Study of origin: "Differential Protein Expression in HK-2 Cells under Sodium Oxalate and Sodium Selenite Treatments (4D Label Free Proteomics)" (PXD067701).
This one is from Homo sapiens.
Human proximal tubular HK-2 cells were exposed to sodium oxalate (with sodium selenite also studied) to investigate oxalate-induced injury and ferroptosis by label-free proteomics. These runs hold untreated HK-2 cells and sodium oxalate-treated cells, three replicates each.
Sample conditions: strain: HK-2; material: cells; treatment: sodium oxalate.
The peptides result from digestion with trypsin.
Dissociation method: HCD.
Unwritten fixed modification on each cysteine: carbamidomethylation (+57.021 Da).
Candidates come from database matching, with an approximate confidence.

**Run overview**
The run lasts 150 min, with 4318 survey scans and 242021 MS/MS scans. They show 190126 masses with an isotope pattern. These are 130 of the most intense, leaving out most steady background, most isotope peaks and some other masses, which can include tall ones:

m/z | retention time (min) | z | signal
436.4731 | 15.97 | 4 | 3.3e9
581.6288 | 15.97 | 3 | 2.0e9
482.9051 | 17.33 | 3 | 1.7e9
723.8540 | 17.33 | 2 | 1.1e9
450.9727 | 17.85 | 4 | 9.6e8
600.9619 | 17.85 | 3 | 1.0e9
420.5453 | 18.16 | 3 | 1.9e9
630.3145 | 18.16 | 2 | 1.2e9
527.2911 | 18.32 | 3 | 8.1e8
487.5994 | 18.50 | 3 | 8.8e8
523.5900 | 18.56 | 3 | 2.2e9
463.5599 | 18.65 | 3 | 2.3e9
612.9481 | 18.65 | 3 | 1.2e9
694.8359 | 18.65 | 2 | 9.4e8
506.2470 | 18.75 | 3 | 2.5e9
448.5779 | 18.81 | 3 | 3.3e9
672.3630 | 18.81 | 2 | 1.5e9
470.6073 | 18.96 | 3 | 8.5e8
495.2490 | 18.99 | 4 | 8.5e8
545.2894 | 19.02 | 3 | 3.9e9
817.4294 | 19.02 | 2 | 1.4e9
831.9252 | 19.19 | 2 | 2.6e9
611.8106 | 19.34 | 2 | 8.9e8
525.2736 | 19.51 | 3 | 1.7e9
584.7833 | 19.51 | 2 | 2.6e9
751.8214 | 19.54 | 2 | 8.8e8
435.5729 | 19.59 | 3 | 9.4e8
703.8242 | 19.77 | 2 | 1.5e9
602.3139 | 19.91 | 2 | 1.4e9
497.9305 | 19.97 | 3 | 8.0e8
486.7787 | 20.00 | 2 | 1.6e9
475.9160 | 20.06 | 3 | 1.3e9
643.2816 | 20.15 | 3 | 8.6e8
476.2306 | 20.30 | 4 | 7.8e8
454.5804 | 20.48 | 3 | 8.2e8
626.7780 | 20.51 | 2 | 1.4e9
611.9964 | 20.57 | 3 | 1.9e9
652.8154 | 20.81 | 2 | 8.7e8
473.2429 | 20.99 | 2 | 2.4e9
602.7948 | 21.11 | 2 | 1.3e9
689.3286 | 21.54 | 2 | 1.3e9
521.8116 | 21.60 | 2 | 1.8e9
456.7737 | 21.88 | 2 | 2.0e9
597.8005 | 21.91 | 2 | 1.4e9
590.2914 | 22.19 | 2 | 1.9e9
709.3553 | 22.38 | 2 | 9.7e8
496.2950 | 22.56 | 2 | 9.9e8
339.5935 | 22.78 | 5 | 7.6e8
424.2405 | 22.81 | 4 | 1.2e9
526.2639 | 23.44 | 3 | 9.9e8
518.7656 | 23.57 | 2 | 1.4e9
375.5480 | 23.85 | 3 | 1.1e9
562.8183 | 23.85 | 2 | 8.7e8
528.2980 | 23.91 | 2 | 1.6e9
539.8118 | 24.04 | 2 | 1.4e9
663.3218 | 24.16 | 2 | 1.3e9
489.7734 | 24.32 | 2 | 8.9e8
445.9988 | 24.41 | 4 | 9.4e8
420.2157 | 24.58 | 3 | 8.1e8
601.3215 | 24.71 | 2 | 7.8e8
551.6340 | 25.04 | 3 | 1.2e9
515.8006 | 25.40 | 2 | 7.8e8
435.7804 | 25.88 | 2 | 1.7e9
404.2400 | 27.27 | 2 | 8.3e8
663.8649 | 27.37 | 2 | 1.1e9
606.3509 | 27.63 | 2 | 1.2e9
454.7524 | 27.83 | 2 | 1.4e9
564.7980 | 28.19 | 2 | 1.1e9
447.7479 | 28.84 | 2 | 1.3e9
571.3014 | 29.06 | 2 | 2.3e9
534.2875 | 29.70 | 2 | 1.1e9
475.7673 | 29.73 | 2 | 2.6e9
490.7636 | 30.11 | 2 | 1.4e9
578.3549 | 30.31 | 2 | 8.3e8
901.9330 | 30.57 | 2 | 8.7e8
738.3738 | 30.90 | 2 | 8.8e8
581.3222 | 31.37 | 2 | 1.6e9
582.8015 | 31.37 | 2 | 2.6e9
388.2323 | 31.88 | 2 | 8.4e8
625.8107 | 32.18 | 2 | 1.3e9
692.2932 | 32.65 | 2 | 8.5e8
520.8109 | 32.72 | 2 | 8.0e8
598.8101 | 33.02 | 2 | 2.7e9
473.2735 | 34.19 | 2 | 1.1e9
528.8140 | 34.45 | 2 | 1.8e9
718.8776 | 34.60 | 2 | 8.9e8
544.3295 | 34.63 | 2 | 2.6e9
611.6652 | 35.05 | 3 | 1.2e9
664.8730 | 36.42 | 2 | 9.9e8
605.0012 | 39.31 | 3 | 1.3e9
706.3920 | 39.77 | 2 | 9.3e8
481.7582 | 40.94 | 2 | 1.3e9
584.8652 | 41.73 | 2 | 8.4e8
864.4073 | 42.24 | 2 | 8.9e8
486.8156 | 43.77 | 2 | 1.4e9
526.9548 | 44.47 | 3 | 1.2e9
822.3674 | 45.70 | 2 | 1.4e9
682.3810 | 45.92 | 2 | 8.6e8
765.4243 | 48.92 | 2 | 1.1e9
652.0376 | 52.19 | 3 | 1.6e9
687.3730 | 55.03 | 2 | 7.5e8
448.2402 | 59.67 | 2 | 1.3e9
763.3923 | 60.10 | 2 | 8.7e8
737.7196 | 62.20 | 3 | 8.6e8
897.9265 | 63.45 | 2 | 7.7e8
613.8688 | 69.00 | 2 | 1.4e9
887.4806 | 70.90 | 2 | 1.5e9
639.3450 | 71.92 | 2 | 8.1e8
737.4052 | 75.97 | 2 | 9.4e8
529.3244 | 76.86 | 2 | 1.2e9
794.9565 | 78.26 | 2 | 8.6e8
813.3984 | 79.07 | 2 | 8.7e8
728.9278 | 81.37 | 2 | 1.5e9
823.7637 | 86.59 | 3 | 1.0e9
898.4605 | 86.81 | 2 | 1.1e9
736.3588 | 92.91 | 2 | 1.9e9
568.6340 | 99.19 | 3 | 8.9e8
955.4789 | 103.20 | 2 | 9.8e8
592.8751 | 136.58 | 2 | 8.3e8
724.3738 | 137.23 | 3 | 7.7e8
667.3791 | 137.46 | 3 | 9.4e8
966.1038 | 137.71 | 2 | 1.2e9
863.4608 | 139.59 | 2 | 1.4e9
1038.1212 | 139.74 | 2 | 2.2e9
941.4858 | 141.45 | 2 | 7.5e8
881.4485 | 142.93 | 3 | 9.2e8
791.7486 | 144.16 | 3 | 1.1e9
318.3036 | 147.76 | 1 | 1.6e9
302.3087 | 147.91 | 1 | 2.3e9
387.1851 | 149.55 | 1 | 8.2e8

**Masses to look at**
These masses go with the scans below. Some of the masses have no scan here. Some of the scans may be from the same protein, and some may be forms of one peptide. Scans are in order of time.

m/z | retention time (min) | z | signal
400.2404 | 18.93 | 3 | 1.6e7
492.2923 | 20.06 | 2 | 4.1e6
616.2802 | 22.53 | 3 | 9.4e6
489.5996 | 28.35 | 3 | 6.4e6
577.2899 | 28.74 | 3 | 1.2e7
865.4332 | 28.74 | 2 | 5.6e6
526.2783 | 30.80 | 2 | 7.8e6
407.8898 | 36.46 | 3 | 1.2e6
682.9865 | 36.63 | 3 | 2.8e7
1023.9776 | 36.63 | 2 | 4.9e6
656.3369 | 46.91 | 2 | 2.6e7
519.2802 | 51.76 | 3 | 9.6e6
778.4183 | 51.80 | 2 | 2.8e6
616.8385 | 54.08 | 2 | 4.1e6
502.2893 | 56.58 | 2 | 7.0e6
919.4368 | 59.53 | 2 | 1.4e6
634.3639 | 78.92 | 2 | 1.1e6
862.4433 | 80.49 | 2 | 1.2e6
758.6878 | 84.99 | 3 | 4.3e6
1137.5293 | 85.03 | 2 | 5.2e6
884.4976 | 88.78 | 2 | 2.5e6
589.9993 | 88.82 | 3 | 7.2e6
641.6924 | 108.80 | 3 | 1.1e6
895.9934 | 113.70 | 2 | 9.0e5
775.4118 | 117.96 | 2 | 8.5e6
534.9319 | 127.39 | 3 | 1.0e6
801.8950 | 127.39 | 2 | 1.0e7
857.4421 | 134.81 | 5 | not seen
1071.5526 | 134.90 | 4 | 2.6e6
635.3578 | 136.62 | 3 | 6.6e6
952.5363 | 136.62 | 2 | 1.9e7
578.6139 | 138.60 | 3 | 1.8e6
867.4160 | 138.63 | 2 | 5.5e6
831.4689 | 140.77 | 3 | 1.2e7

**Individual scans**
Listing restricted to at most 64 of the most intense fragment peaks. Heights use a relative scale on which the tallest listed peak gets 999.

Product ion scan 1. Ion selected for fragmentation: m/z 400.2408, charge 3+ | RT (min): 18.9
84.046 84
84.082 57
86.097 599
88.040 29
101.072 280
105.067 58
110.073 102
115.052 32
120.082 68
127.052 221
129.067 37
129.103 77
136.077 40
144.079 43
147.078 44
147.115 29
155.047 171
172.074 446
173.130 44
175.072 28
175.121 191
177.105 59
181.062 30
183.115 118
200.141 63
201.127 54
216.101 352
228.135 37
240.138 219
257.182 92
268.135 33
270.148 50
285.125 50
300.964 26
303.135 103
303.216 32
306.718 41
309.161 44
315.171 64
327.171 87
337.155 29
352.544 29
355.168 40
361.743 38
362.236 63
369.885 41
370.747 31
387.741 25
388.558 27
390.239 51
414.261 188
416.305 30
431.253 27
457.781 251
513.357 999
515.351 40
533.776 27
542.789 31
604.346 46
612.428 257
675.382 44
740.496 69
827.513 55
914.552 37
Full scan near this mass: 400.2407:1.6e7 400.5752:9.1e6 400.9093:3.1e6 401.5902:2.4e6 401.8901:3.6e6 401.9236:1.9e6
Potential peptides:
#1 GNLSSQVPLKR: secure
Assigned peaks:
- imm. Q-17, 84.05
- imm. K-17, 84.08
- imm. L/I, 86.10
- imm. Q, 101.07
- a2, 144.08
- internal SS-28, 147.08
- b2-17, 155.05
- b2, 172.07
- internal LS-28, 173.13
- internal SS, 175.07
- y1, 175.12
- internal LS-18, 183.12
- y3-17(2+), 200.14
- internal LS, 201.13
- internal SQ, 216.10
- internal NL, 228.14
- y4(2+), 257.18
- b3-17, 268.14
- internal SSQ-18, 285.13
- internal SSQ, 303.14
- y2, 303.22
- y5(2+), 306.72
- internal NLS, 315.17
- b4-17, 355.17
- y6-17(2+), 362.24
- y6(2+), 370.75
- y7(2+), 414.26
- y3, 416.31
- y8(2+), 457.78
- y4, 513.36
- y5, 612.43
- y7, 827.51
- y8, 914.55

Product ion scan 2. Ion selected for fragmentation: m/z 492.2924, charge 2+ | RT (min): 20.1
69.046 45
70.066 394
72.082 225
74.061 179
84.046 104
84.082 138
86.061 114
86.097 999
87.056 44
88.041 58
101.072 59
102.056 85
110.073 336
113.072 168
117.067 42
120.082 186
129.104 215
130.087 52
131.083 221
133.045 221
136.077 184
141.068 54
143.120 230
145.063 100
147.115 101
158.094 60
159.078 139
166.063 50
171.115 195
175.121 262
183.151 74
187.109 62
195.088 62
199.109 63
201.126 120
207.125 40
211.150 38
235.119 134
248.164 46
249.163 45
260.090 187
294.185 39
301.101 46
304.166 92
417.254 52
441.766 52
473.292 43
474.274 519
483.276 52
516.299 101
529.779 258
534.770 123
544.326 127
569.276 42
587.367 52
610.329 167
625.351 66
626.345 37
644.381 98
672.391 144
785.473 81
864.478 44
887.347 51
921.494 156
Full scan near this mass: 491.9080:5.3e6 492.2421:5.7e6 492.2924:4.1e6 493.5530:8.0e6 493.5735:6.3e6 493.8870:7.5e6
Potential peptides:
#1 TPLQAVAQR: probable
Assigned peaks:
- imm. P, 70.07
- imm. V, 72.08
- a1, 74.06
- imm. Q-17, 84.05
- imm. L/I, 86.10
- imm. Q, 101.07
- y1-17, 158.09
- a2, 171.12
- y1, 175.12
- b2, 199.11
- b3-18, 294.19
- y8(2+), 441.77
- y4, 473.29
- y5, 544.33
- y6, 672.39
- y7, 785.47

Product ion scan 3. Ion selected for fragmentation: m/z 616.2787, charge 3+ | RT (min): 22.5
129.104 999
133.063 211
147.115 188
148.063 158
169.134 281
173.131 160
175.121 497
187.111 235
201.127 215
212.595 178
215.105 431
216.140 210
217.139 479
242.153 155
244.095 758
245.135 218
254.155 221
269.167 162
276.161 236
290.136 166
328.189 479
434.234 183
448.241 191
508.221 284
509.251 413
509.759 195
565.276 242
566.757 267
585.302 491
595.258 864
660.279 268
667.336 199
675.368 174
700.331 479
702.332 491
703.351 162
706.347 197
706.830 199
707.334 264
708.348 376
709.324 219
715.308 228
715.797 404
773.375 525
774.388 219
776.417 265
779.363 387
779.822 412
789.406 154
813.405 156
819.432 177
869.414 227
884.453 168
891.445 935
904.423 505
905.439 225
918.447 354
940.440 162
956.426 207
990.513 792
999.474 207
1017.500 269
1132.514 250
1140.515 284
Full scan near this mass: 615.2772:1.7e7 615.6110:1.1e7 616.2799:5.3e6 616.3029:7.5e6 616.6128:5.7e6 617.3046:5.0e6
Potential peptides:
#1 GTIQQCCDAIDHLCR: secure
Assigned peaks:
- y1, 175.12
- b3-18, 254.16
- y3, 448.24
- y4, 585.30
- y10(2+), 660.28
- y5, 700.33
- y11-18(2+), 715.31
- y11-17(2+), 715.80
- y12-17(2+), 779.82
- y7, 884.45
- y8, 999.47

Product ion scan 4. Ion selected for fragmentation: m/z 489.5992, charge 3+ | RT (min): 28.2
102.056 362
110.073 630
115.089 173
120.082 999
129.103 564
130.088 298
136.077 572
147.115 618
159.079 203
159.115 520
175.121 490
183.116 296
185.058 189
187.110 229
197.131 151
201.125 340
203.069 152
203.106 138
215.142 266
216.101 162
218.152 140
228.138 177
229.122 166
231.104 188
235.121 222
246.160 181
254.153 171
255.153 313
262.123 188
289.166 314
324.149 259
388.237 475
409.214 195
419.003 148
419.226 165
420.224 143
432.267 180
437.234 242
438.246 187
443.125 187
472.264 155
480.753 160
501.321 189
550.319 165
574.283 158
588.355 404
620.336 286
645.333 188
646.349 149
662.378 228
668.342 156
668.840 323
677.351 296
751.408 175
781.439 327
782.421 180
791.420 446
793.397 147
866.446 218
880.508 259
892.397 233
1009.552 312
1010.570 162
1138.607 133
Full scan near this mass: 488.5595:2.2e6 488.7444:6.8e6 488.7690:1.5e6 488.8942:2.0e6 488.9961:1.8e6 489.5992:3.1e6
Potential peptides:
#1 INTEEVFRPYAK: secure
Assigned peaks:
- imm. E, 102.06
- imm. F, 120.08
- y1-18, 129.10
- y1-17, 130.09
- imm. Y, 136.08
- y1, 147.12
- y2-17, 201.13
- y2, 218.15
- b2, 228.14
- y10(2+), 620.34
- y11-18(2+), 668.34
- y11-17(2+), 668.84
- y11(2+), 677.35
- y6, 781.44
- y7, 880.51
- y8, 1009.55
- y9, 1138.61

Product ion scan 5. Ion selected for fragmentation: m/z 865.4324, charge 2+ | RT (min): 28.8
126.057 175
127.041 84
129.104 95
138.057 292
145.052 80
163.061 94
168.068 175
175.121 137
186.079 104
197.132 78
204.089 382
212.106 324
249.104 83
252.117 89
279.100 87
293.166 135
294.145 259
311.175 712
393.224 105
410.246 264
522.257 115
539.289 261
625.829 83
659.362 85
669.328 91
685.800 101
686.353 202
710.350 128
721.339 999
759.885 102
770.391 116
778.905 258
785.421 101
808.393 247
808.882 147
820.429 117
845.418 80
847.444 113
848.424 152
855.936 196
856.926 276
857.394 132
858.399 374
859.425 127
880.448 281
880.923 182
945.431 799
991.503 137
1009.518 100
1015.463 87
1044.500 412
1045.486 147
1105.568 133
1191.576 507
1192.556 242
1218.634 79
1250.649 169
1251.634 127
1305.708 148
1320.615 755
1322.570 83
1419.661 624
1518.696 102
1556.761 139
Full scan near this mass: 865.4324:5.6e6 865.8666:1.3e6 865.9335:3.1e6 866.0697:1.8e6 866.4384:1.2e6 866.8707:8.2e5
Potential peptides:
#1 NPVVEFVSHPSTTCR: secure
Assigned peaks:
- y1, 175.12
- internal PV, 197.13
- b2, 212.11
- b3-18, 293.17
- b3-17, 294.15
- b3, 311.18
- b4-17, 393.22
- b4, 410.25
- b5-17, 522.26
- b5, 539.29
- b6-17, 669.33
- b6, 686.35
- y12(2+), 710.35
- y6, 721.34
- y13(2+), 759.89
- b7, 785.42
- precursor-17(2+), 856.93
- y7, 858.40
- y8, 945.43
- b9-18, 991.50
- b9, 1009.52
- y9, 1044.50
- y10, 1191.58
- y11, 1320.62

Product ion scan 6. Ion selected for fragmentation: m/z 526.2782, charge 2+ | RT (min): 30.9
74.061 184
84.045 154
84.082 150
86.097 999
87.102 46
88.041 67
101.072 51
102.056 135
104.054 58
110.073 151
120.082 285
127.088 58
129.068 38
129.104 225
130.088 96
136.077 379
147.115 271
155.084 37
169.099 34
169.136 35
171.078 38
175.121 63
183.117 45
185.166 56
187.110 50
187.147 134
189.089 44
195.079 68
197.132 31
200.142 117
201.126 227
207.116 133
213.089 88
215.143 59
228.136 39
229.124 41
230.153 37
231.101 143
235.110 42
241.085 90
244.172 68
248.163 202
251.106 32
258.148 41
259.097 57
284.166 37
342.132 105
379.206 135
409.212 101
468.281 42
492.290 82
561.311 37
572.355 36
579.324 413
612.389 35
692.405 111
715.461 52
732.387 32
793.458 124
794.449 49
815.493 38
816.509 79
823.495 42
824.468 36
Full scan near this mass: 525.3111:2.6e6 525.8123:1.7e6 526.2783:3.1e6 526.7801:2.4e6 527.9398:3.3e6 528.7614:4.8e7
Potential peptides:
#1 EETLSLMTK: secure
Assigned peaks:
- imm. T, 74.06
- imm. E-18, 84.05
- imm. K-17, 84.08
- imm. L/I, 86.10
- imm. L/I isotope, 87.10
- a1, 102.06
- imm. M, 104.05
- y1-18, 129.10
- y1-17, 130.09
- y1, 147.12
- internal LS-18, 183.12
- internal TL-28, 187.15
- internal TL-18, 197.13
- internal LS, 201.13
- internal TL, 215.14
- y2-18, 230.15
- a2, 231.10
- b2-18, 241.09
- y2, 248.16
- b2, 259.10
- b3-18, 342.13
- y3, 379.21
- y4, 492.29
- y5-18, 561.31
- y5, 579.32
- y6, 692.41
- y7, 793.46

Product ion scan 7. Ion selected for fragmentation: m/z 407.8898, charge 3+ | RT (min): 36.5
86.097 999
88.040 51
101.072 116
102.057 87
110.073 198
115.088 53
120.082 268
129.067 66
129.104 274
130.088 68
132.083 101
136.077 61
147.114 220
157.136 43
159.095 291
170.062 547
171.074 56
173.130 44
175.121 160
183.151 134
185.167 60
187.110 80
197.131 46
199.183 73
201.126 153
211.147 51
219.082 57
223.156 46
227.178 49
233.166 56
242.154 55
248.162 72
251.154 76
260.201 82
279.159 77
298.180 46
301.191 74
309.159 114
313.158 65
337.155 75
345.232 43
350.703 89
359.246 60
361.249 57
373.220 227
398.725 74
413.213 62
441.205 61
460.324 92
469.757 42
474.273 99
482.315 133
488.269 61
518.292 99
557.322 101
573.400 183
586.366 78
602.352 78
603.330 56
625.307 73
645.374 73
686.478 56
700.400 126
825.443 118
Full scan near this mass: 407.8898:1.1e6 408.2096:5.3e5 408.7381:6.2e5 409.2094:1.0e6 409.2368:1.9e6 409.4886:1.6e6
Potential peptides:
#1 WPLSIHDPTR: favoured
Assigned peaks:
- imm. L/I, 86.10
- imm. D, 88.04
- imm. H, 110.07
- a1, 159.10
- y1, 175.12
- y3(2+), 187.11
- internal PLS, 298.18
- y5(2+), 313.16
- y3, 373.22
- y7(2+), 413.21
- y8(2+), 469.76
- y9(2+), 518.29
- y5, 625.31

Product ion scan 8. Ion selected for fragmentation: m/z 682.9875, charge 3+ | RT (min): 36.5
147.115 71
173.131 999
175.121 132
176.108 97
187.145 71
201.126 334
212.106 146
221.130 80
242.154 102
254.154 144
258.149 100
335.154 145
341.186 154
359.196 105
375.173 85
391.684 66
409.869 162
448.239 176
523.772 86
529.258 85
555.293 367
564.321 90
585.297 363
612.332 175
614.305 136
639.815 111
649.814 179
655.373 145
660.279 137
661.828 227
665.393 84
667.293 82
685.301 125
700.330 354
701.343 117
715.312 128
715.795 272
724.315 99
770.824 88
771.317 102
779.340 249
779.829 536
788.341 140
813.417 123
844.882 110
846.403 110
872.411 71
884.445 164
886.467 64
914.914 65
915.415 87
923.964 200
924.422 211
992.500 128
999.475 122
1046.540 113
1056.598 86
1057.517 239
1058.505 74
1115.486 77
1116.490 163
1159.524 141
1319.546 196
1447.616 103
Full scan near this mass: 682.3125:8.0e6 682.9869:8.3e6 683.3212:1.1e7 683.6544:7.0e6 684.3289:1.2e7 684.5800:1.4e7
Against scan 3, the neutral mass is about 200.13 Da heavier. The peaks in common include scan 3's y1, y3, y4, y5, y7, y8 and y10(2+).
Potential peptides:
#1 SLGTIQQCCDAIDHLCR: secure
Assigned peaks:
- a2, 173.13
- y1, 175.12
- b2, 201.13
- internal IQ, 242.15
- b3, 258.15
- y2, 335.15
- b4-18, 341.19
- b4, 359.20
- y3, 448.24
- y4, 585.30
- y10(2+), 660.28
- y5, 700.33
- y11-18(2+), 715.31
- y11-17(2+), 715.80
- y11(2+), 724.32
- y12-18(2+), 779.34
- y12-17(2+), 779.83
- y12(2+), 788.34
- y6, 813.42
- y13(2+), 844.88
- y7, 884.45
- y15-18(2+), 914.91
- y15-17(2+), 915.42
- y8, 999.48
- y9, 1159.52
- y10, 1319.55
- y11, 1447.62
Looks chimeric with: EGPHYTPPIPNYQPPEGR [z=3] - y5 555.29, b6 685.30, b9 992.50, y9 1057.52

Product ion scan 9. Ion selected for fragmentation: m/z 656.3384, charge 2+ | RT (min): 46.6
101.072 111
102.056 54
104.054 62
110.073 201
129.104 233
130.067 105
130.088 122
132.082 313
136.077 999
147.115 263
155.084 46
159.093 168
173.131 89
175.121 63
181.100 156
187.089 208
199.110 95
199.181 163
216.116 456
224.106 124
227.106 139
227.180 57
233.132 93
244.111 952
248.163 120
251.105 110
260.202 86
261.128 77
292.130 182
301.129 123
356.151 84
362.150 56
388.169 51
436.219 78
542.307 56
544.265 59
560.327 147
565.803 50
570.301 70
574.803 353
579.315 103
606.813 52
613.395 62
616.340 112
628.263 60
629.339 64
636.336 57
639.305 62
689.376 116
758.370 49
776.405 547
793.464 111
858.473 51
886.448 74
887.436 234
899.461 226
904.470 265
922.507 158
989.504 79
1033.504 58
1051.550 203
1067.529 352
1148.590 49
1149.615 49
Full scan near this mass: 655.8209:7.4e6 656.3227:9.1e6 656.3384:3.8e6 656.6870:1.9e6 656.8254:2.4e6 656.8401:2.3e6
Against scan 6, the neutral mass is about 260.12 Da heavier. The peaks in common include that scan's y1, y2, y5 and y7.
Potential peptides:
#1 YPEETLSLMTK: secure
Assigned peaks:
- imm. E, 102.06
- imm. M, 104.05
- y1-18, 129.10
- y1-17, 130.09
- imm. Y, 136.08
- y1, 147.12
- a2, 233.13
- y2, 248.16
- b2, 261.13
- internal PEE, 356.15
- y10-18(2+), 565.80
- y10(2+), 574.80
- y5, 579.32
- y7, 793.46
- y8-18, 904.47
- y8, 922.51
- y9-18, 1033.50
- y9, 1051.55
- y10, 1148.59

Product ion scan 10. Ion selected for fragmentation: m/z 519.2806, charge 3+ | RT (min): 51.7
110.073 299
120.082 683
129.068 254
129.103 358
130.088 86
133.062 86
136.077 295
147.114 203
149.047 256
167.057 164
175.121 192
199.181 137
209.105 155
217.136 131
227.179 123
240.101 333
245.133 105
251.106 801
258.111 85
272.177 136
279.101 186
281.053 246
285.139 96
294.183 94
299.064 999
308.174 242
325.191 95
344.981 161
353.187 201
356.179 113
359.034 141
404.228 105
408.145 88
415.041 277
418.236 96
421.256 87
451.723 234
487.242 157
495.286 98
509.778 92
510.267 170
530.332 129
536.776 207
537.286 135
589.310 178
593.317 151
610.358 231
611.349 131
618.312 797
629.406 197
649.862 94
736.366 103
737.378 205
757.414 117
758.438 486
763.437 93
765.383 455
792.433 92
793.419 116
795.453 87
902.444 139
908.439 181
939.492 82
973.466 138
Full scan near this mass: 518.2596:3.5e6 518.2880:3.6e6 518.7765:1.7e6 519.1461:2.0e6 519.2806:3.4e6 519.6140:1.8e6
Potential peptides:
#1 EQLIVAHFPMQSR: secure
Assigned peaks:
- imm. H, 110.07
- imm. F, 120.08
- y1, 175.12
- b2-18, 240.10
- b2, 258.11
- internal VAH, 308.17
- b3-18, 353.19
- y7(2+), 451.72
- y8(2+), 487.24
- b9-17(2+), 509.78
- y9(2+), 536.78
- y10(2+), 593.32
- y5, 618.31
- y11(2+), 649.86
- y6, 765.38
- y7, 902.44
- y8, 973.47

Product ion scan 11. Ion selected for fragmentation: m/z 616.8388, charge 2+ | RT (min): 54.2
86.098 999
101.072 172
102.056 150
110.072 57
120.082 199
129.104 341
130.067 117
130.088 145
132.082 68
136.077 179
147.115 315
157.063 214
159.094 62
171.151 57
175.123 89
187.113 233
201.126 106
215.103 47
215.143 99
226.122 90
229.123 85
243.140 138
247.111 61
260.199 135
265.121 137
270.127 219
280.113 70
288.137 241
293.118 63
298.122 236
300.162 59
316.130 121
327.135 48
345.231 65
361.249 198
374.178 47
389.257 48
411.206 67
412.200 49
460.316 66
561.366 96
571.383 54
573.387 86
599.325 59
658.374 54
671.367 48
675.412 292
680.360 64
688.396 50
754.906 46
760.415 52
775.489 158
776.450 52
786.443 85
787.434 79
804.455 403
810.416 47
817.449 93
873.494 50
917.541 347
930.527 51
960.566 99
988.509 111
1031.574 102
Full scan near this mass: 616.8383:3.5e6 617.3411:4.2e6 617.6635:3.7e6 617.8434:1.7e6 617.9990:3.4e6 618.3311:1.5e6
Potential peptides:
#1 EWLENTVTLK: secure
Assigned peaks:
- imm. L/I, 86.10
- a1, 102.06
- y1-18, 129.10
- y1-17, 130.09
- y1, 147.12
- imm. W, 159.09
- internal TV, 201.13
- internal TL, 215.14
- y2, 260.20
- a2, 288.14
- b2-18, 298.12
- b2, 316.13
- y3, 361.25
- b3-18, 411.21
- y4, 460.32
- y5, 561.37
- y6, 675.41
- y7-18, 786.44
- y7-17, 787.43
- y7, 804.46
- y8, 917.54

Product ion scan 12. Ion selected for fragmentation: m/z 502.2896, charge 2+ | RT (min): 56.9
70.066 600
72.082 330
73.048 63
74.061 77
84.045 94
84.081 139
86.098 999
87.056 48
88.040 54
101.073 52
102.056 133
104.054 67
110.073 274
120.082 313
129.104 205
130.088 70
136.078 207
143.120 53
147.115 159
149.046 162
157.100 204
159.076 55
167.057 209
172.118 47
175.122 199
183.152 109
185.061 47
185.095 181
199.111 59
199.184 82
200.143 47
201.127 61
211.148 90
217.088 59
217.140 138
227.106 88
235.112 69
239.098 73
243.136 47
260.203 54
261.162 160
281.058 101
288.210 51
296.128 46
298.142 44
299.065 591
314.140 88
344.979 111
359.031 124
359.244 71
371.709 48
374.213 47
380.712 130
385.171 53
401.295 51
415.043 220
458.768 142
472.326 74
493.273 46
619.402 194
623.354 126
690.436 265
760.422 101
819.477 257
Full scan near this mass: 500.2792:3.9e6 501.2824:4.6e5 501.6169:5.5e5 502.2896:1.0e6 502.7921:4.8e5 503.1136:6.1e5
Potential peptides:
#1 SPEAFLALR: secure
Assigned peaks:
- imm. P, 70.07
- imm. E-18, 84.05
- imm. L/I, 86.10
- imm. E, 102.06
- imm. F, 120.08
- a2, 157.10
- y1, 175.12
- b2, 185.10
- internal PE-28, 199.11
- internal PE, 227.11
- internal FL, 261.16
- y2, 288.21
- b3-18, 296.13
- internal PEA, 298.14
- b3, 314.14
- y3, 359.24
- b4, 385.17
- y8(2+), 458.77
- y4, 472.33
- precursor-18(2+), 493.27
- y5, 619.40
- y6, 690.44
- y7, 819.48

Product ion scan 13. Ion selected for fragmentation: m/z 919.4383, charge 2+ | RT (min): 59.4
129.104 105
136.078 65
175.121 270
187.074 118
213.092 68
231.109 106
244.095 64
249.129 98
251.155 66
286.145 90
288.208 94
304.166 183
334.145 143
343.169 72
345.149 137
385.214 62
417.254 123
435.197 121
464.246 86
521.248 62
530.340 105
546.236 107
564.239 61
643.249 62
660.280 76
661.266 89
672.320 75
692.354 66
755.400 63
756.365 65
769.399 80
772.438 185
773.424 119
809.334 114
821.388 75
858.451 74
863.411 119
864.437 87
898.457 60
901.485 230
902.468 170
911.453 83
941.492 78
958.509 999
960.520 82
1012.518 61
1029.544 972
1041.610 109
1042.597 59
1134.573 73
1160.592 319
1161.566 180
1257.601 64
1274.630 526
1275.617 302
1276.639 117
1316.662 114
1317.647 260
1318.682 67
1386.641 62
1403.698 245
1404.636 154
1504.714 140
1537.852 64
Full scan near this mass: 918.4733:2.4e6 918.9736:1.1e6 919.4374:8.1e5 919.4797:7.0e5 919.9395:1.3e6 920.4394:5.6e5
Potential peptides:
#1 DAFTENMAGENQLLER: secure
Assigned peaks:
- y1, 175.12
- b2, 187.07
- internal EN, 244.10
- internal FT, 249.13
- y2, 304.17
- b3, 334.15
- y3, 417.25
- b4, 435.20
- y4, 530.34
- b5-18, 546.24
- b5, 564.24
- b6-18, 660.28
- b6-17, 661.27
- y6, 772.44
- b7, 809.33
- y7, 901.49
- y8-17, 941.49
- y8, 958.51
- y9-17, 1012.52
- y9, 1029.54
- y10, 1160.59
- y11-17, 1257.60
- y11, 1274.63
- y12-17, 1386.64
- y12, 1403.70
- y13, 1504.71

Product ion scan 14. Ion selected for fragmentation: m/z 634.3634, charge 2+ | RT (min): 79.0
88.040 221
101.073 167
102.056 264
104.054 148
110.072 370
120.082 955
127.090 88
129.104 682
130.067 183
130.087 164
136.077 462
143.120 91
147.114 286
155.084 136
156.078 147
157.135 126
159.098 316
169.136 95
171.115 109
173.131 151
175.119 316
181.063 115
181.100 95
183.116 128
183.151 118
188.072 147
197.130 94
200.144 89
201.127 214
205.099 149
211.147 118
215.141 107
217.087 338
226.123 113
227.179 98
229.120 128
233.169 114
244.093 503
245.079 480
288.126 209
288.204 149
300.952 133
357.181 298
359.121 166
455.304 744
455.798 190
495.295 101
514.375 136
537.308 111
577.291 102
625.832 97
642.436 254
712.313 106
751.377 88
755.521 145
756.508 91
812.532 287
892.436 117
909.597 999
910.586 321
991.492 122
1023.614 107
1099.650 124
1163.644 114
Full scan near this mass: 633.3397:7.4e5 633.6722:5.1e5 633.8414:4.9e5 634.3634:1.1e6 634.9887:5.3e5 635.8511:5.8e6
Potential peptides:
#1 DENPGLQLIIR: secure
Assigned peaks:
- a1, 88.04
- imm. Q, 101.07
- imm. E, 102.06
- y1, 175.12
- a2, 217.09
- b2, 245.08
- y2, 288.20
- b3, 359.12
- y8(2+), 455.30
- y4, 514.38
- y5, 642.44
- y6, 755.52
- y7, 812.53
- y8, 909.60

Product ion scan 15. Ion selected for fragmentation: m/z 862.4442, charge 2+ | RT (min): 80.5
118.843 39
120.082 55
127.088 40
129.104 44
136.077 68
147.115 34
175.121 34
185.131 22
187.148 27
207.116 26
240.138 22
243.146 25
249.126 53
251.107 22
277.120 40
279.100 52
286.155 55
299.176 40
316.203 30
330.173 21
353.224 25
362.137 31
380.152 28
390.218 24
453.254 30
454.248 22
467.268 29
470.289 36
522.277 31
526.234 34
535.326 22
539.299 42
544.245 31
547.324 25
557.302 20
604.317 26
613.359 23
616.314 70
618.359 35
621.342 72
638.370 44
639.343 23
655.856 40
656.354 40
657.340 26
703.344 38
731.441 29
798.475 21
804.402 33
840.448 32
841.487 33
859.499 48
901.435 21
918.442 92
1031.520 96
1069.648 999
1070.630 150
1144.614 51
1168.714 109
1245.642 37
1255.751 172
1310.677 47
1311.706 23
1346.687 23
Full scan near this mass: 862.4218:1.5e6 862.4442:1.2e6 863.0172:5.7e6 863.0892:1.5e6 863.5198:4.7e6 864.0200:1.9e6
Potential peptides:
#1 EFTTTLLNTSPEGWK: secure
Assigned peaks:
- imm. F, 120.08
- y1-18, 129.10
- y1, 147.12
- a2, 249.13
- b2, 277.12
- y3, 390.22
- y5, 616.31
- y6, 703.34
- y7, 804.40
- y8, 918.44
- y9, 1031.52
- y10, 1144.61
- y11, 1245.64
- y12, 1346.69

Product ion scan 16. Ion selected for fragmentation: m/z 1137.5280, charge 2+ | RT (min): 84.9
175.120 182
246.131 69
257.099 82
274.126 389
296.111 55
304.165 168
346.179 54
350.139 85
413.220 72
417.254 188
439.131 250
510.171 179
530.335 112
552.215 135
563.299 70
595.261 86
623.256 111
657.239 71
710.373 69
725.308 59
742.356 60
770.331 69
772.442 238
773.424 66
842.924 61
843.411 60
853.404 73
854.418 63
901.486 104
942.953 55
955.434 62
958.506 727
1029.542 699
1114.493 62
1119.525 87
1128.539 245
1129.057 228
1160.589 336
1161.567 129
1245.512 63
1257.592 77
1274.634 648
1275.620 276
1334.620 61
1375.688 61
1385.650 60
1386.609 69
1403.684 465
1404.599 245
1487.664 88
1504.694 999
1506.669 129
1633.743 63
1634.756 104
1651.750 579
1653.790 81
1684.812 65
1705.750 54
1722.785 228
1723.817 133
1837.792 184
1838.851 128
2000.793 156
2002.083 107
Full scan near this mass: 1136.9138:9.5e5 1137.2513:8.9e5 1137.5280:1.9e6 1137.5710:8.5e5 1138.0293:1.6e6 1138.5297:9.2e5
Relative to scan 13, the neutral mass is about 436.18 Da heavier. The peaks in common include that scan's y6, y7, y8, y9, y10, y11, y12 and y13. Moved by the same mass: scan 13's b2 to 623.26 (b5 here), b3 to 770.33 (b6 here), b7 to 1245.51 (b10 here).
Potential peptides:
#1 LCYDAFTENMAGENQLLER: secure
Assigned peaks:
- y1, 175.12
- a2, 246.13
- b2, 274.13
- y2, 304.17
- internal YDA, 350.14
- y3, 417.25
- internal CYD, 439.13
- internal CYDA, 510.17
- y4, 530.34
- b4, 552.22
- a5, 595.26
- b5, 623.26
- b6, 770.33
- y6, 772.44
- y15-17(2+), 853.40
- y7, 901.49
- y8, 958.51
- y9, 1029.54
- precursor-18(2+), 1128.54
- y10, 1160.59
- b10, 1245.51
- y11-17, 1257.59
- y11, 1274.63
- y12-18, 1385.65
- y12, 1403.68
- y13, 1504.69
- y14-17, 1634.76

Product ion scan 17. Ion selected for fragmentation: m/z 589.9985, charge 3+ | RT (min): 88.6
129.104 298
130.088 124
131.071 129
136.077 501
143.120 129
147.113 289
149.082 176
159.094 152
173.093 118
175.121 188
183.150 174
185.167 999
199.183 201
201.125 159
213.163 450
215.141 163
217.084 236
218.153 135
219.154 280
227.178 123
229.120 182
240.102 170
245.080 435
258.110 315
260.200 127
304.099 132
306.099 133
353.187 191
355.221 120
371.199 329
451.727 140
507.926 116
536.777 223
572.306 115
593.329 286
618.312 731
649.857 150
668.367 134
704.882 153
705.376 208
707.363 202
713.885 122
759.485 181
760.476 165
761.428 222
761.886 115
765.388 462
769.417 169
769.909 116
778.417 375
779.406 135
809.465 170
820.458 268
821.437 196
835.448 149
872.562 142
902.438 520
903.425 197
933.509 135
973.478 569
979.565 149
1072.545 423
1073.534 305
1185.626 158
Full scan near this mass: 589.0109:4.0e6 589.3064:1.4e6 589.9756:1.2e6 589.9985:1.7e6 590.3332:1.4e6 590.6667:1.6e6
Against scan 10, the neutral mass is about 212.15 Da heavier. The peaks in common include scan 10's y5, y6, y7, y7(2+), y8, y9(2+), y10(2+) and y11(2+).
Potential peptides:
#1 VLEQLIVAHFPMQSR: secure
Assigned peaks:
- y1, 175.12
- a2, 185.17
- b2, 213.16
- internal LEQ-18, 353.19
- internal LEQ, 371.20
- y7(2+), 451.73
- y9(2+), 536.78
- y10(2+), 593.33
- y5, 618.31
- y11(2+), 649.86
- y12-18(2+), 704.88
- y12-17(2+), 705.38
- y12(2+), 713.89
- y6, 765.39
- y13-18(2+), 769.42
- y13-17(2+), 769.91
- y13(2+), 778.42
- y7, 902.44
- y8, 973.48
- y9, 1072.55
- y10, 1185.63

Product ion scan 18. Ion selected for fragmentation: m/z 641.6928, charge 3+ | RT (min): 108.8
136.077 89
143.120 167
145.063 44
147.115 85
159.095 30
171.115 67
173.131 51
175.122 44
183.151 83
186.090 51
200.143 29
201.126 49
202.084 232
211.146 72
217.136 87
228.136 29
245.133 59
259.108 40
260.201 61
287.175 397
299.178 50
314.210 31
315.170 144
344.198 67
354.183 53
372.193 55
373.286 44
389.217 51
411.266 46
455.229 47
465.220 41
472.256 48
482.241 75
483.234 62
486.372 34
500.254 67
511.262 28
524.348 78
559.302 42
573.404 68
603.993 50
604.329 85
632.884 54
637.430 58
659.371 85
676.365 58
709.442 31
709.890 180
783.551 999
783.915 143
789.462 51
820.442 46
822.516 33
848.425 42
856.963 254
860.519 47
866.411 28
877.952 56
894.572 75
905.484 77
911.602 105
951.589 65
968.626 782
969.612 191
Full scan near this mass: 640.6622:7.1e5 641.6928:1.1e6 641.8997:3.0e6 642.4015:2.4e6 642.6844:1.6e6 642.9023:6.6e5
Potential peptides:
#1 LPFFTSLTGGSLEELRR: probable
Assigned peaks:
- y1, 175.12
- a2, 183.15
- b2, 211.15
- y4(2+), 287.18
- y10(2+), 559.30
- y16(3+), 603.99
- y16(3+) isotope, 604.33
- y12(2+), 659.37
- y13(2+), 709.89
- y15-17(2+), 848.43
- y15(2+), 856.96
- y16(2+), 905.48

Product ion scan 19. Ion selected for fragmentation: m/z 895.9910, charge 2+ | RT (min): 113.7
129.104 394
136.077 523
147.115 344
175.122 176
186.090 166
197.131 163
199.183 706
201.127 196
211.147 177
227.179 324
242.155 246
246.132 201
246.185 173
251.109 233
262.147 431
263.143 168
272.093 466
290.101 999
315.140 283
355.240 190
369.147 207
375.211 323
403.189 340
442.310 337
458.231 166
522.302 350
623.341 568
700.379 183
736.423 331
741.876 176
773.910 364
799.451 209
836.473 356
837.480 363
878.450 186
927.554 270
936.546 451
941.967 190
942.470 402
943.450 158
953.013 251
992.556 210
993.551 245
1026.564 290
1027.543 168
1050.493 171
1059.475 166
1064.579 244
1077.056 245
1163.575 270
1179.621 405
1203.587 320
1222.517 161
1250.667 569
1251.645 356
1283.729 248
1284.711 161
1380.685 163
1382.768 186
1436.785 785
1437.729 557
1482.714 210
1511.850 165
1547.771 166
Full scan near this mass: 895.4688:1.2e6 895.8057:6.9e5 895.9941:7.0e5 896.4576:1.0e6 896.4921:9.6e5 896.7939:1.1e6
Potential peptides:
#1 LLQGEADQSLLTFIDK: secure
Assigned peaks:
- y1-18, 129.10
- y1, 147.12
- a2, 199.18
- b2, 227.18
- y2, 262.15
- b3, 355.24
- y4, 522.30
- y5, 623.34
- y6, 736.42
- y14-18(2+), 773.91
- y8, 936.55
- b9, 942.47
- y9, 1064.58
- y10, 1179.62
- y11, 1250.67
- b12-18, 1251.65
- b14-18, 1511.85
- y14-17, 1547.77

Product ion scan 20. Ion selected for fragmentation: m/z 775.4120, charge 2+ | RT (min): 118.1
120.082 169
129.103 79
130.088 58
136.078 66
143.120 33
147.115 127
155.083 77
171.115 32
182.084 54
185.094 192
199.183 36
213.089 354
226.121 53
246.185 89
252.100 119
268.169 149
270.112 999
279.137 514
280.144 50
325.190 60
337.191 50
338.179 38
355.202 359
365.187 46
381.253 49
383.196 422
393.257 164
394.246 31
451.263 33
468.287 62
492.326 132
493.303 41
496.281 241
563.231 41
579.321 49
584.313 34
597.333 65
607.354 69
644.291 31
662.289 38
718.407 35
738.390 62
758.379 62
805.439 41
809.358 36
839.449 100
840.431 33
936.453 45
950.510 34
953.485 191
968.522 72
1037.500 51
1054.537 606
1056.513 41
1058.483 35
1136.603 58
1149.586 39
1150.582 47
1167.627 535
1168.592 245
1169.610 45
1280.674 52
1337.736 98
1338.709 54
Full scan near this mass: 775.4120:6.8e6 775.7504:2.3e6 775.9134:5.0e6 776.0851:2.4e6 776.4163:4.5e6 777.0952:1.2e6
Potential peptides:
#1 DPGLLTNTMDVFVK: secure
Assigned peaks:
- imm. F, 120.08
- y1-18, 129.10
- y1-17, 130.09
- internal GL-28, 143.12
- y1, 147.12
- internal PG, 155.08
- internal GL, 171.12
- a2, 185.09
- b2, 213.09
- y2, 246.19
- b3-18, 252.10
- internal PGL, 268.17
- b3, 270.11
- a4, 355.20
- b4-18, 365.19
- internal PGLL, 381.25
- b4, 383.20
- y3, 393.26
- a5, 468.29
- y4, 492.33
- b5, 496.28
- b6-18, 579.32
- y10(2+), 584.31
- b6, 597.33
- y5, 607.35
- y6, 738.39
- y7, 839.45
- y8-17, 936.45
- y8, 953.49
- y9-17, 1037.50
- y9, 1054.54
- b10, 1058.48
- y10-17, 1150.58
- y10, 1167.63
- y12, 1337.74

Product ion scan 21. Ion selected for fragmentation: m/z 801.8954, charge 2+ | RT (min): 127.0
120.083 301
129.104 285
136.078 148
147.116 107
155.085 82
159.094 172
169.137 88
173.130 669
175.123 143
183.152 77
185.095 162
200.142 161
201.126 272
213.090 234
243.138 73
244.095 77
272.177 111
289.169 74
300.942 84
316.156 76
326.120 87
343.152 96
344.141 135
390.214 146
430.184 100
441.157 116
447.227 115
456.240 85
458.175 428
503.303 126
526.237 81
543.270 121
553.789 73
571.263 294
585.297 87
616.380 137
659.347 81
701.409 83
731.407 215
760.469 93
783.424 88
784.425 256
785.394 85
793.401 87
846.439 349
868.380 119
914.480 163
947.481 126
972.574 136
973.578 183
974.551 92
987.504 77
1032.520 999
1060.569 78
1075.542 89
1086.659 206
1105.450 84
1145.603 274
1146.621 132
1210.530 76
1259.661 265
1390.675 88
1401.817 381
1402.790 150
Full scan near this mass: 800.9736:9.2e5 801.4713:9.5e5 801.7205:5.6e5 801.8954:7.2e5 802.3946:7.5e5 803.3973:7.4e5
Potential peptides:
#1 DPMNIWDDIITNR: secure
Assigned peaks:
- imm. W, 159.09
- y1, 175.12
- a2, 185.10
- b2, 213.09
- y2, 289.17
- b3-18, 326.12
- y3, 390.21
- b4-17, 441.16
- b4, 458.18
- y4, 503.30
- b5, 571.26
- y5, 616.38
- y6, 731.41
- y7, 846.44
- y8, 1032.52
- y9, 1145.60
- y10, 1259.66
- y11, 1390.68

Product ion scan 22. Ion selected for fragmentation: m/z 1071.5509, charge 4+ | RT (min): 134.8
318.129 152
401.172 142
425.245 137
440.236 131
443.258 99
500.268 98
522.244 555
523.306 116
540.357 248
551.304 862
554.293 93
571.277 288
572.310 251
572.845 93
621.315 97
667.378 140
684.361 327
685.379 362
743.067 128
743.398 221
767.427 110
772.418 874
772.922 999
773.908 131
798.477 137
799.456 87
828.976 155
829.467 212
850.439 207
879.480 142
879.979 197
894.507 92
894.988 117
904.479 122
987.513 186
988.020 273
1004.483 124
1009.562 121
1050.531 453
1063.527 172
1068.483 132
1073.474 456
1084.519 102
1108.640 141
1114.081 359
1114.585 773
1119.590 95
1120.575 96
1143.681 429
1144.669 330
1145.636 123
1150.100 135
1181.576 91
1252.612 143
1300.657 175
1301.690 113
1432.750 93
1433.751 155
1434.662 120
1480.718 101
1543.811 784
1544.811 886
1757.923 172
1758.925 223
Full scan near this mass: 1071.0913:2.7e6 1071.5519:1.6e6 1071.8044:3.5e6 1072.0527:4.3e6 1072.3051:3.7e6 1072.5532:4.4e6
Potential peptides:
#1 LDLTLEIQTVGEQENGDEAPGVWMIPTSDPAAN(deam)LHPAKPK: outside chance
Assigned peaks:
- internal PTSD, 401.17
- b4-18, 425.25
- internal PGVW, 440.24
- b4, 443.26
- y5, 540.36
- internal PGVWM, 571.28
- b6-18, 667.38
- internal PGVWMI, 684.36
- b6, 685.38
- y21(3+), 743.40
- y15(2+), 772.92
- b7, 798.48
- y16(2+), 829.47
- y17(2+), 894.99
- y18(2+), 988.02
- b9-18, 1009.56
- b10-18, 1108.64
- y21(2+), 1114.59
- y11, 1144.67
- y22(2+), 1150.10
- y25(2+), 1300.66
- y15, 1544.81

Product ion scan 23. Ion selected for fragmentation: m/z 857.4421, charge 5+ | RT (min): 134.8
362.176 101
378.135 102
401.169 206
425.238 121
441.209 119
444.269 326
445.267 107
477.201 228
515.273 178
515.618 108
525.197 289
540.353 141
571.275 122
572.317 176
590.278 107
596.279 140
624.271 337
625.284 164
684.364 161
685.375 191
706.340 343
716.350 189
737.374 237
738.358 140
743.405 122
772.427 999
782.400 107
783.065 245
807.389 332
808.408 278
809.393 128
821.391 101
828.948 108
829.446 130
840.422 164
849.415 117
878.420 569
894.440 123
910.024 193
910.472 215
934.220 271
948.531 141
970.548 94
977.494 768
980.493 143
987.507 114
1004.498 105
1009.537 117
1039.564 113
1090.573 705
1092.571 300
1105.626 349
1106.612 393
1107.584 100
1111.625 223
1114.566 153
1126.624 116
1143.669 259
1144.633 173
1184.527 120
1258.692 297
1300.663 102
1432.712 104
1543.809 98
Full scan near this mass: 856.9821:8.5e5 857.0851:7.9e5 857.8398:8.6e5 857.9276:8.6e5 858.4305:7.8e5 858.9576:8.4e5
Potential peptides:
#1 LDLTLEIQTVGEQEN(deam)GDEAPGVWMIPTSDPAANLHPAKPK: uncertain
Assigned peaks:
- b4-18, 425.24
- y15(3+), 515.27
- y5, 540.35
- b6, 685.38
- y15(2+), 772.43
- y16(2+), 828.95
- y16(2+) isotope, 829.45
- y18(2+), 987.51
- b9-18, 1009.54
- b10, 1126.62
- y11, 1143.67
- y12, 1258.69
- y15, 1543.81

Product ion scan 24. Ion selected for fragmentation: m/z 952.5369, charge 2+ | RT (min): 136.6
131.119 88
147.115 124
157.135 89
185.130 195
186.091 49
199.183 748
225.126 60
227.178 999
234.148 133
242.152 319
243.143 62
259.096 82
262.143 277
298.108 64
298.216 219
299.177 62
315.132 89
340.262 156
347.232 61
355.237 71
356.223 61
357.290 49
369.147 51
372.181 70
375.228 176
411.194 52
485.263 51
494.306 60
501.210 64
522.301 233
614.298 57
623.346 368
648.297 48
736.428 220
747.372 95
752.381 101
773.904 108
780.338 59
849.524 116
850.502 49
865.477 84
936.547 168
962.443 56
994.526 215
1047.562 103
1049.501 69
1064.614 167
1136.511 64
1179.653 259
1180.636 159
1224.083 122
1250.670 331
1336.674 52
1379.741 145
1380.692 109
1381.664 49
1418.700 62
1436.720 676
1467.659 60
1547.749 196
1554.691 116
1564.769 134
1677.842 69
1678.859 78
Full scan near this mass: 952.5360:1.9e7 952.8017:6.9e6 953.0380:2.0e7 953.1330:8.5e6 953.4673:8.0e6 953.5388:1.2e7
Compared with scan 19, this peptide measures about 113.09 Da heavier. The peaks in common include that scan's b2, y1, y2, y4, y5, y6, y8 and y11.
Potential peptides:
#1 LLLQGEADQSLLTFIDK: secure
Assigned peaks:
- y1, 147.12
- internal QG, 186.09
- a2, 199.18
- b2, 227.18
- internal LQ, 242.15
- y2, 262.14
- internal QGE, 315.13
- b3, 340.26
- internal LLQ, 355.24
- y3, 375.23
- y4, 522.30
- y5, 623.35
- y6, 736.43
- y14-18(2+), 773.90
- y7, 849.52
- y8, 936.55
- y9-17, 1047.56
- y9, 1064.61
- y10, 1179.65
- y11, 1250.67
- y12, 1379.74
- y13-18, 1418.70
- y13, 1436.72
- y14-17, 1547.75
- y14, 1564.77

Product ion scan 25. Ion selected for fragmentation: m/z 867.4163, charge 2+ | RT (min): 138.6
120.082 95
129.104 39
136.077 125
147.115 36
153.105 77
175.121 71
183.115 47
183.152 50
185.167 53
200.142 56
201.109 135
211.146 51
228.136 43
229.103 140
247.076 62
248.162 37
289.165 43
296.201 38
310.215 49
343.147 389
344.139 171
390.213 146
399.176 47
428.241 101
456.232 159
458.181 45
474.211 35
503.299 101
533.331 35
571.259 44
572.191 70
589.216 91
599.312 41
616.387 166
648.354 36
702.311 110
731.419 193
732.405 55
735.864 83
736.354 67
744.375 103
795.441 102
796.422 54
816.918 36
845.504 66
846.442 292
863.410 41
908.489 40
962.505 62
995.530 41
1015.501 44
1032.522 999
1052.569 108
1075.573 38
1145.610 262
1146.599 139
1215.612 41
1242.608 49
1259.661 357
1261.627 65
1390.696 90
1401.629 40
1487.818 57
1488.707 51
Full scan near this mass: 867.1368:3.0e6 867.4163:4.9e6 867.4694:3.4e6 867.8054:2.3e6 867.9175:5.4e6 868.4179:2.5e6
Compared with scan 21, the neutral mass is about 131.04 Da heavier. The peaks in common include scan 21's y4, y5, y6, y7, y8, y9, y10 and y11. Shifted by that mass: that scan's b4 to 589.22 (b5 here), b5 to 702.31 (b6 here).
Potential peptides:
#1 MDPMNIWDDIITNR: secure
Assigned peaks:
- y1, 175.12
- internal NI-28, 200.14
- internal PM-28, 201.11
- internal NI, 228.14
- internal PM, 229.10
- b2, 247.08
- y2, 289.17
- internal PMN, 343.15
- y3, 390.21
- internal PMNI, 456.23
- y4, 503.30
- b5-17, 572.19
- b5, 589.22
- y5, 616.39
- b6, 702.31
- y6, 731.42
- y12-17(2+), 735.86
- y12(2+), 744.38
- y7, 846.44
- y8-17, 1015.50
- y8, 1032.52
- y9, 1145.61
- y10-17, 1242.61
- y10, 1259.66
- y11, 1390.70

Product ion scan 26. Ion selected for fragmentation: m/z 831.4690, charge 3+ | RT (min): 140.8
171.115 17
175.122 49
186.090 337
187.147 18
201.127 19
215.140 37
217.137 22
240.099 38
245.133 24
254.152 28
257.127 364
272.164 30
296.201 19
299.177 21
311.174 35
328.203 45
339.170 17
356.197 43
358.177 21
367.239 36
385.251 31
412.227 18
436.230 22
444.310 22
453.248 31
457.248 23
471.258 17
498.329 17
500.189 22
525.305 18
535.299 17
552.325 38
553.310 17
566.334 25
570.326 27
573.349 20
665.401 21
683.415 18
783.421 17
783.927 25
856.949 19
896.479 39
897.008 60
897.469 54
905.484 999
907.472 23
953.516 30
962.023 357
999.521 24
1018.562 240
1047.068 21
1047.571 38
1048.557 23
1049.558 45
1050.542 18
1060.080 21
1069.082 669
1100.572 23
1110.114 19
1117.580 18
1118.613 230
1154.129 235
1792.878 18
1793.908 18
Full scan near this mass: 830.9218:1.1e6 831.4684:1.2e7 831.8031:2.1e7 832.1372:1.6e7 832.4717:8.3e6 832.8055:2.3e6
Compared with scan 18, the neutral mass is about 569.33 Da heavier. Shared peaks include scan 18's y1, y15(2+) and y16(2+).
Potential peptides:
#1 GQAVTLLPFFTSLTGGSLEELRR: secure
Assigned peaks:
- internal AV, 171.12
- y1, 175.12
- b2, 186.09
- internal TL-28, 187.15
- internal TL, 215.14
- b3-17, 240.10
- internal AVT-18, 254.15
- b3, 257.13
- internal AVT, 272.16
- b4-17, 339.17
- b4, 356.20
- y3, 444.31
- b5, 457.25
- y8-18(2+), 471.26
- b6-18, 552.33
- b6, 570.33
- y4, 573.35
- b7-18, 665.40
- b7, 683.42
- y14(2+), 783.42
- y14(2+) isotope, 783.93
- y15(2+), 856.95
- y16-18(2+), 896.48
- y16(2+), 905.48
- y17-17(2+), 953.52
- y17(2+), 962.02
- y9-17, 999.52
- y18(2+), 1018.56
- y19-18(2+), 1060.08
- y19(2+), 1069.08
- y10-17, 1100.57
- y20-17(2+), 1110.11
- y10, 1117.58
- y20(2+), 1118.61
- y21(2+), 1154.13

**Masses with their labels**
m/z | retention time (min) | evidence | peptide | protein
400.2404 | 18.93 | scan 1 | GNLSSQVPLKR | PRKDC
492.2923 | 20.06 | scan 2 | TPLQAVAQR | PRKDC
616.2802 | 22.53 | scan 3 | GTIQQCCDAIDHLCR | PRKDC
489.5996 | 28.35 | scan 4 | INTEEVFRPYAK | PRKDC
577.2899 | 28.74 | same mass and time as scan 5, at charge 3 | NPVVEFVSHPSTTCR | PRKDC
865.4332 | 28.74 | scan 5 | NPVVEFVSHPSTTCR | PRKDC
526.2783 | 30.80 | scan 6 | EETLSLMTK | PRKDC
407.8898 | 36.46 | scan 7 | WPLSIHDPTR (uncertain) | TPRG1L, if the peptide is right
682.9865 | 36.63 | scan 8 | SLGTIQQCCDAIDHLCR | PRKDC
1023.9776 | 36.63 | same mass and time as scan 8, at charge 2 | SLGTIQQCCDAIDHLCR | PRKDC
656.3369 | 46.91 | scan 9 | YPEETLSLMTK | PRKDC
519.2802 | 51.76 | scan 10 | EQLIVAHFPMQSR | PRKDC
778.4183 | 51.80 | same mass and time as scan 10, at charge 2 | EQLIVAHFPMQSR | PRKDC
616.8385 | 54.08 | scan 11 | EWLENTVTLK | PRKDC
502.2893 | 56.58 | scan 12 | SPEAFLALR | PRKDC
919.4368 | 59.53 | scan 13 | DAFTENMAGENQLLER | PRKDC
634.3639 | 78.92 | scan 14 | DENPGLQLIIR | PRKDC
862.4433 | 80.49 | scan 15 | EFTTTLLNTSPEGWK | PRKDC
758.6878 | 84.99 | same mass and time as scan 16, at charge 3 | LCYDAFTENMAGENQLLER | PRKDC
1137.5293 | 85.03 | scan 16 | LCYDAFTENMAGENQLLER | PRKDC
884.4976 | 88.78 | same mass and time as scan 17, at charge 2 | VLEQLIVAHFPMQSR | PRKDC
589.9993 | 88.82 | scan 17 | VLEQLIVAHFPMQSR | PRKDC
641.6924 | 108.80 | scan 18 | LPFFTSLTGGSLEELRR | PRKDC
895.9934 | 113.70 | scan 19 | LLQGEADQSLLTFIDK | PRKDC
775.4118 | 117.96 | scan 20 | DPGLLTNTMDVFVK | PRKDC
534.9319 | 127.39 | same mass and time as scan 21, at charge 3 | DPMNIWDDIITNR | PRKDC
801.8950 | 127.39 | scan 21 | DPMNIWDDIITNR | PRKDC
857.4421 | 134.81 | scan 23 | LDLTLEIQTVGEQEN(deam)GDEAPGVWMIPTSDPAANLHPAKPK (uncertain) | PRKDC, if the peptide is right
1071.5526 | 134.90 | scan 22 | LDLTLEIQTVGEQENGDEAPGVWMIPTSDPAAN(deam)LHPAKPK (only a guess) | PRKDC, if the peptide is right
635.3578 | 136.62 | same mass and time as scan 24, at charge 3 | LLLQGEADQSLLTFIDK | PRKDC
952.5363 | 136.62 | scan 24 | LLLQGEADQSLLTFIDK | PRKDC
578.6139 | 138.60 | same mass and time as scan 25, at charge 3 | MDPMNIWDDIITNR | PRKDC
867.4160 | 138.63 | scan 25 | MDPMNIWDDIITNR | PRKDC
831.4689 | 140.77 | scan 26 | GQAVTLLPFFTSLTGGSLEELRR | PRKDC

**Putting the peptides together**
- Scans 1, 2, 3, 4, 5, 6, 8, 9, 10, 11, 12, 13, 14, 15, 16, 17, 18, 19, 20, 21, 24, 25 and 26: 23 peptides of DNA-dependent protein kinase catalytic subunit (PRKDC, P78527). These scans cover residues 1120-1136, 1343-1357, 1690-1727, 1918-1936, 2151-2162, 2456-2470, 2512-2522, 2792-2800, 3051-3067, 3149-3159, 3173-3186, 3475-3485, 3804-3813, 3893-3901 and 3994-4007 of its 4128 residues. Scans 22 and 23 may belong here too.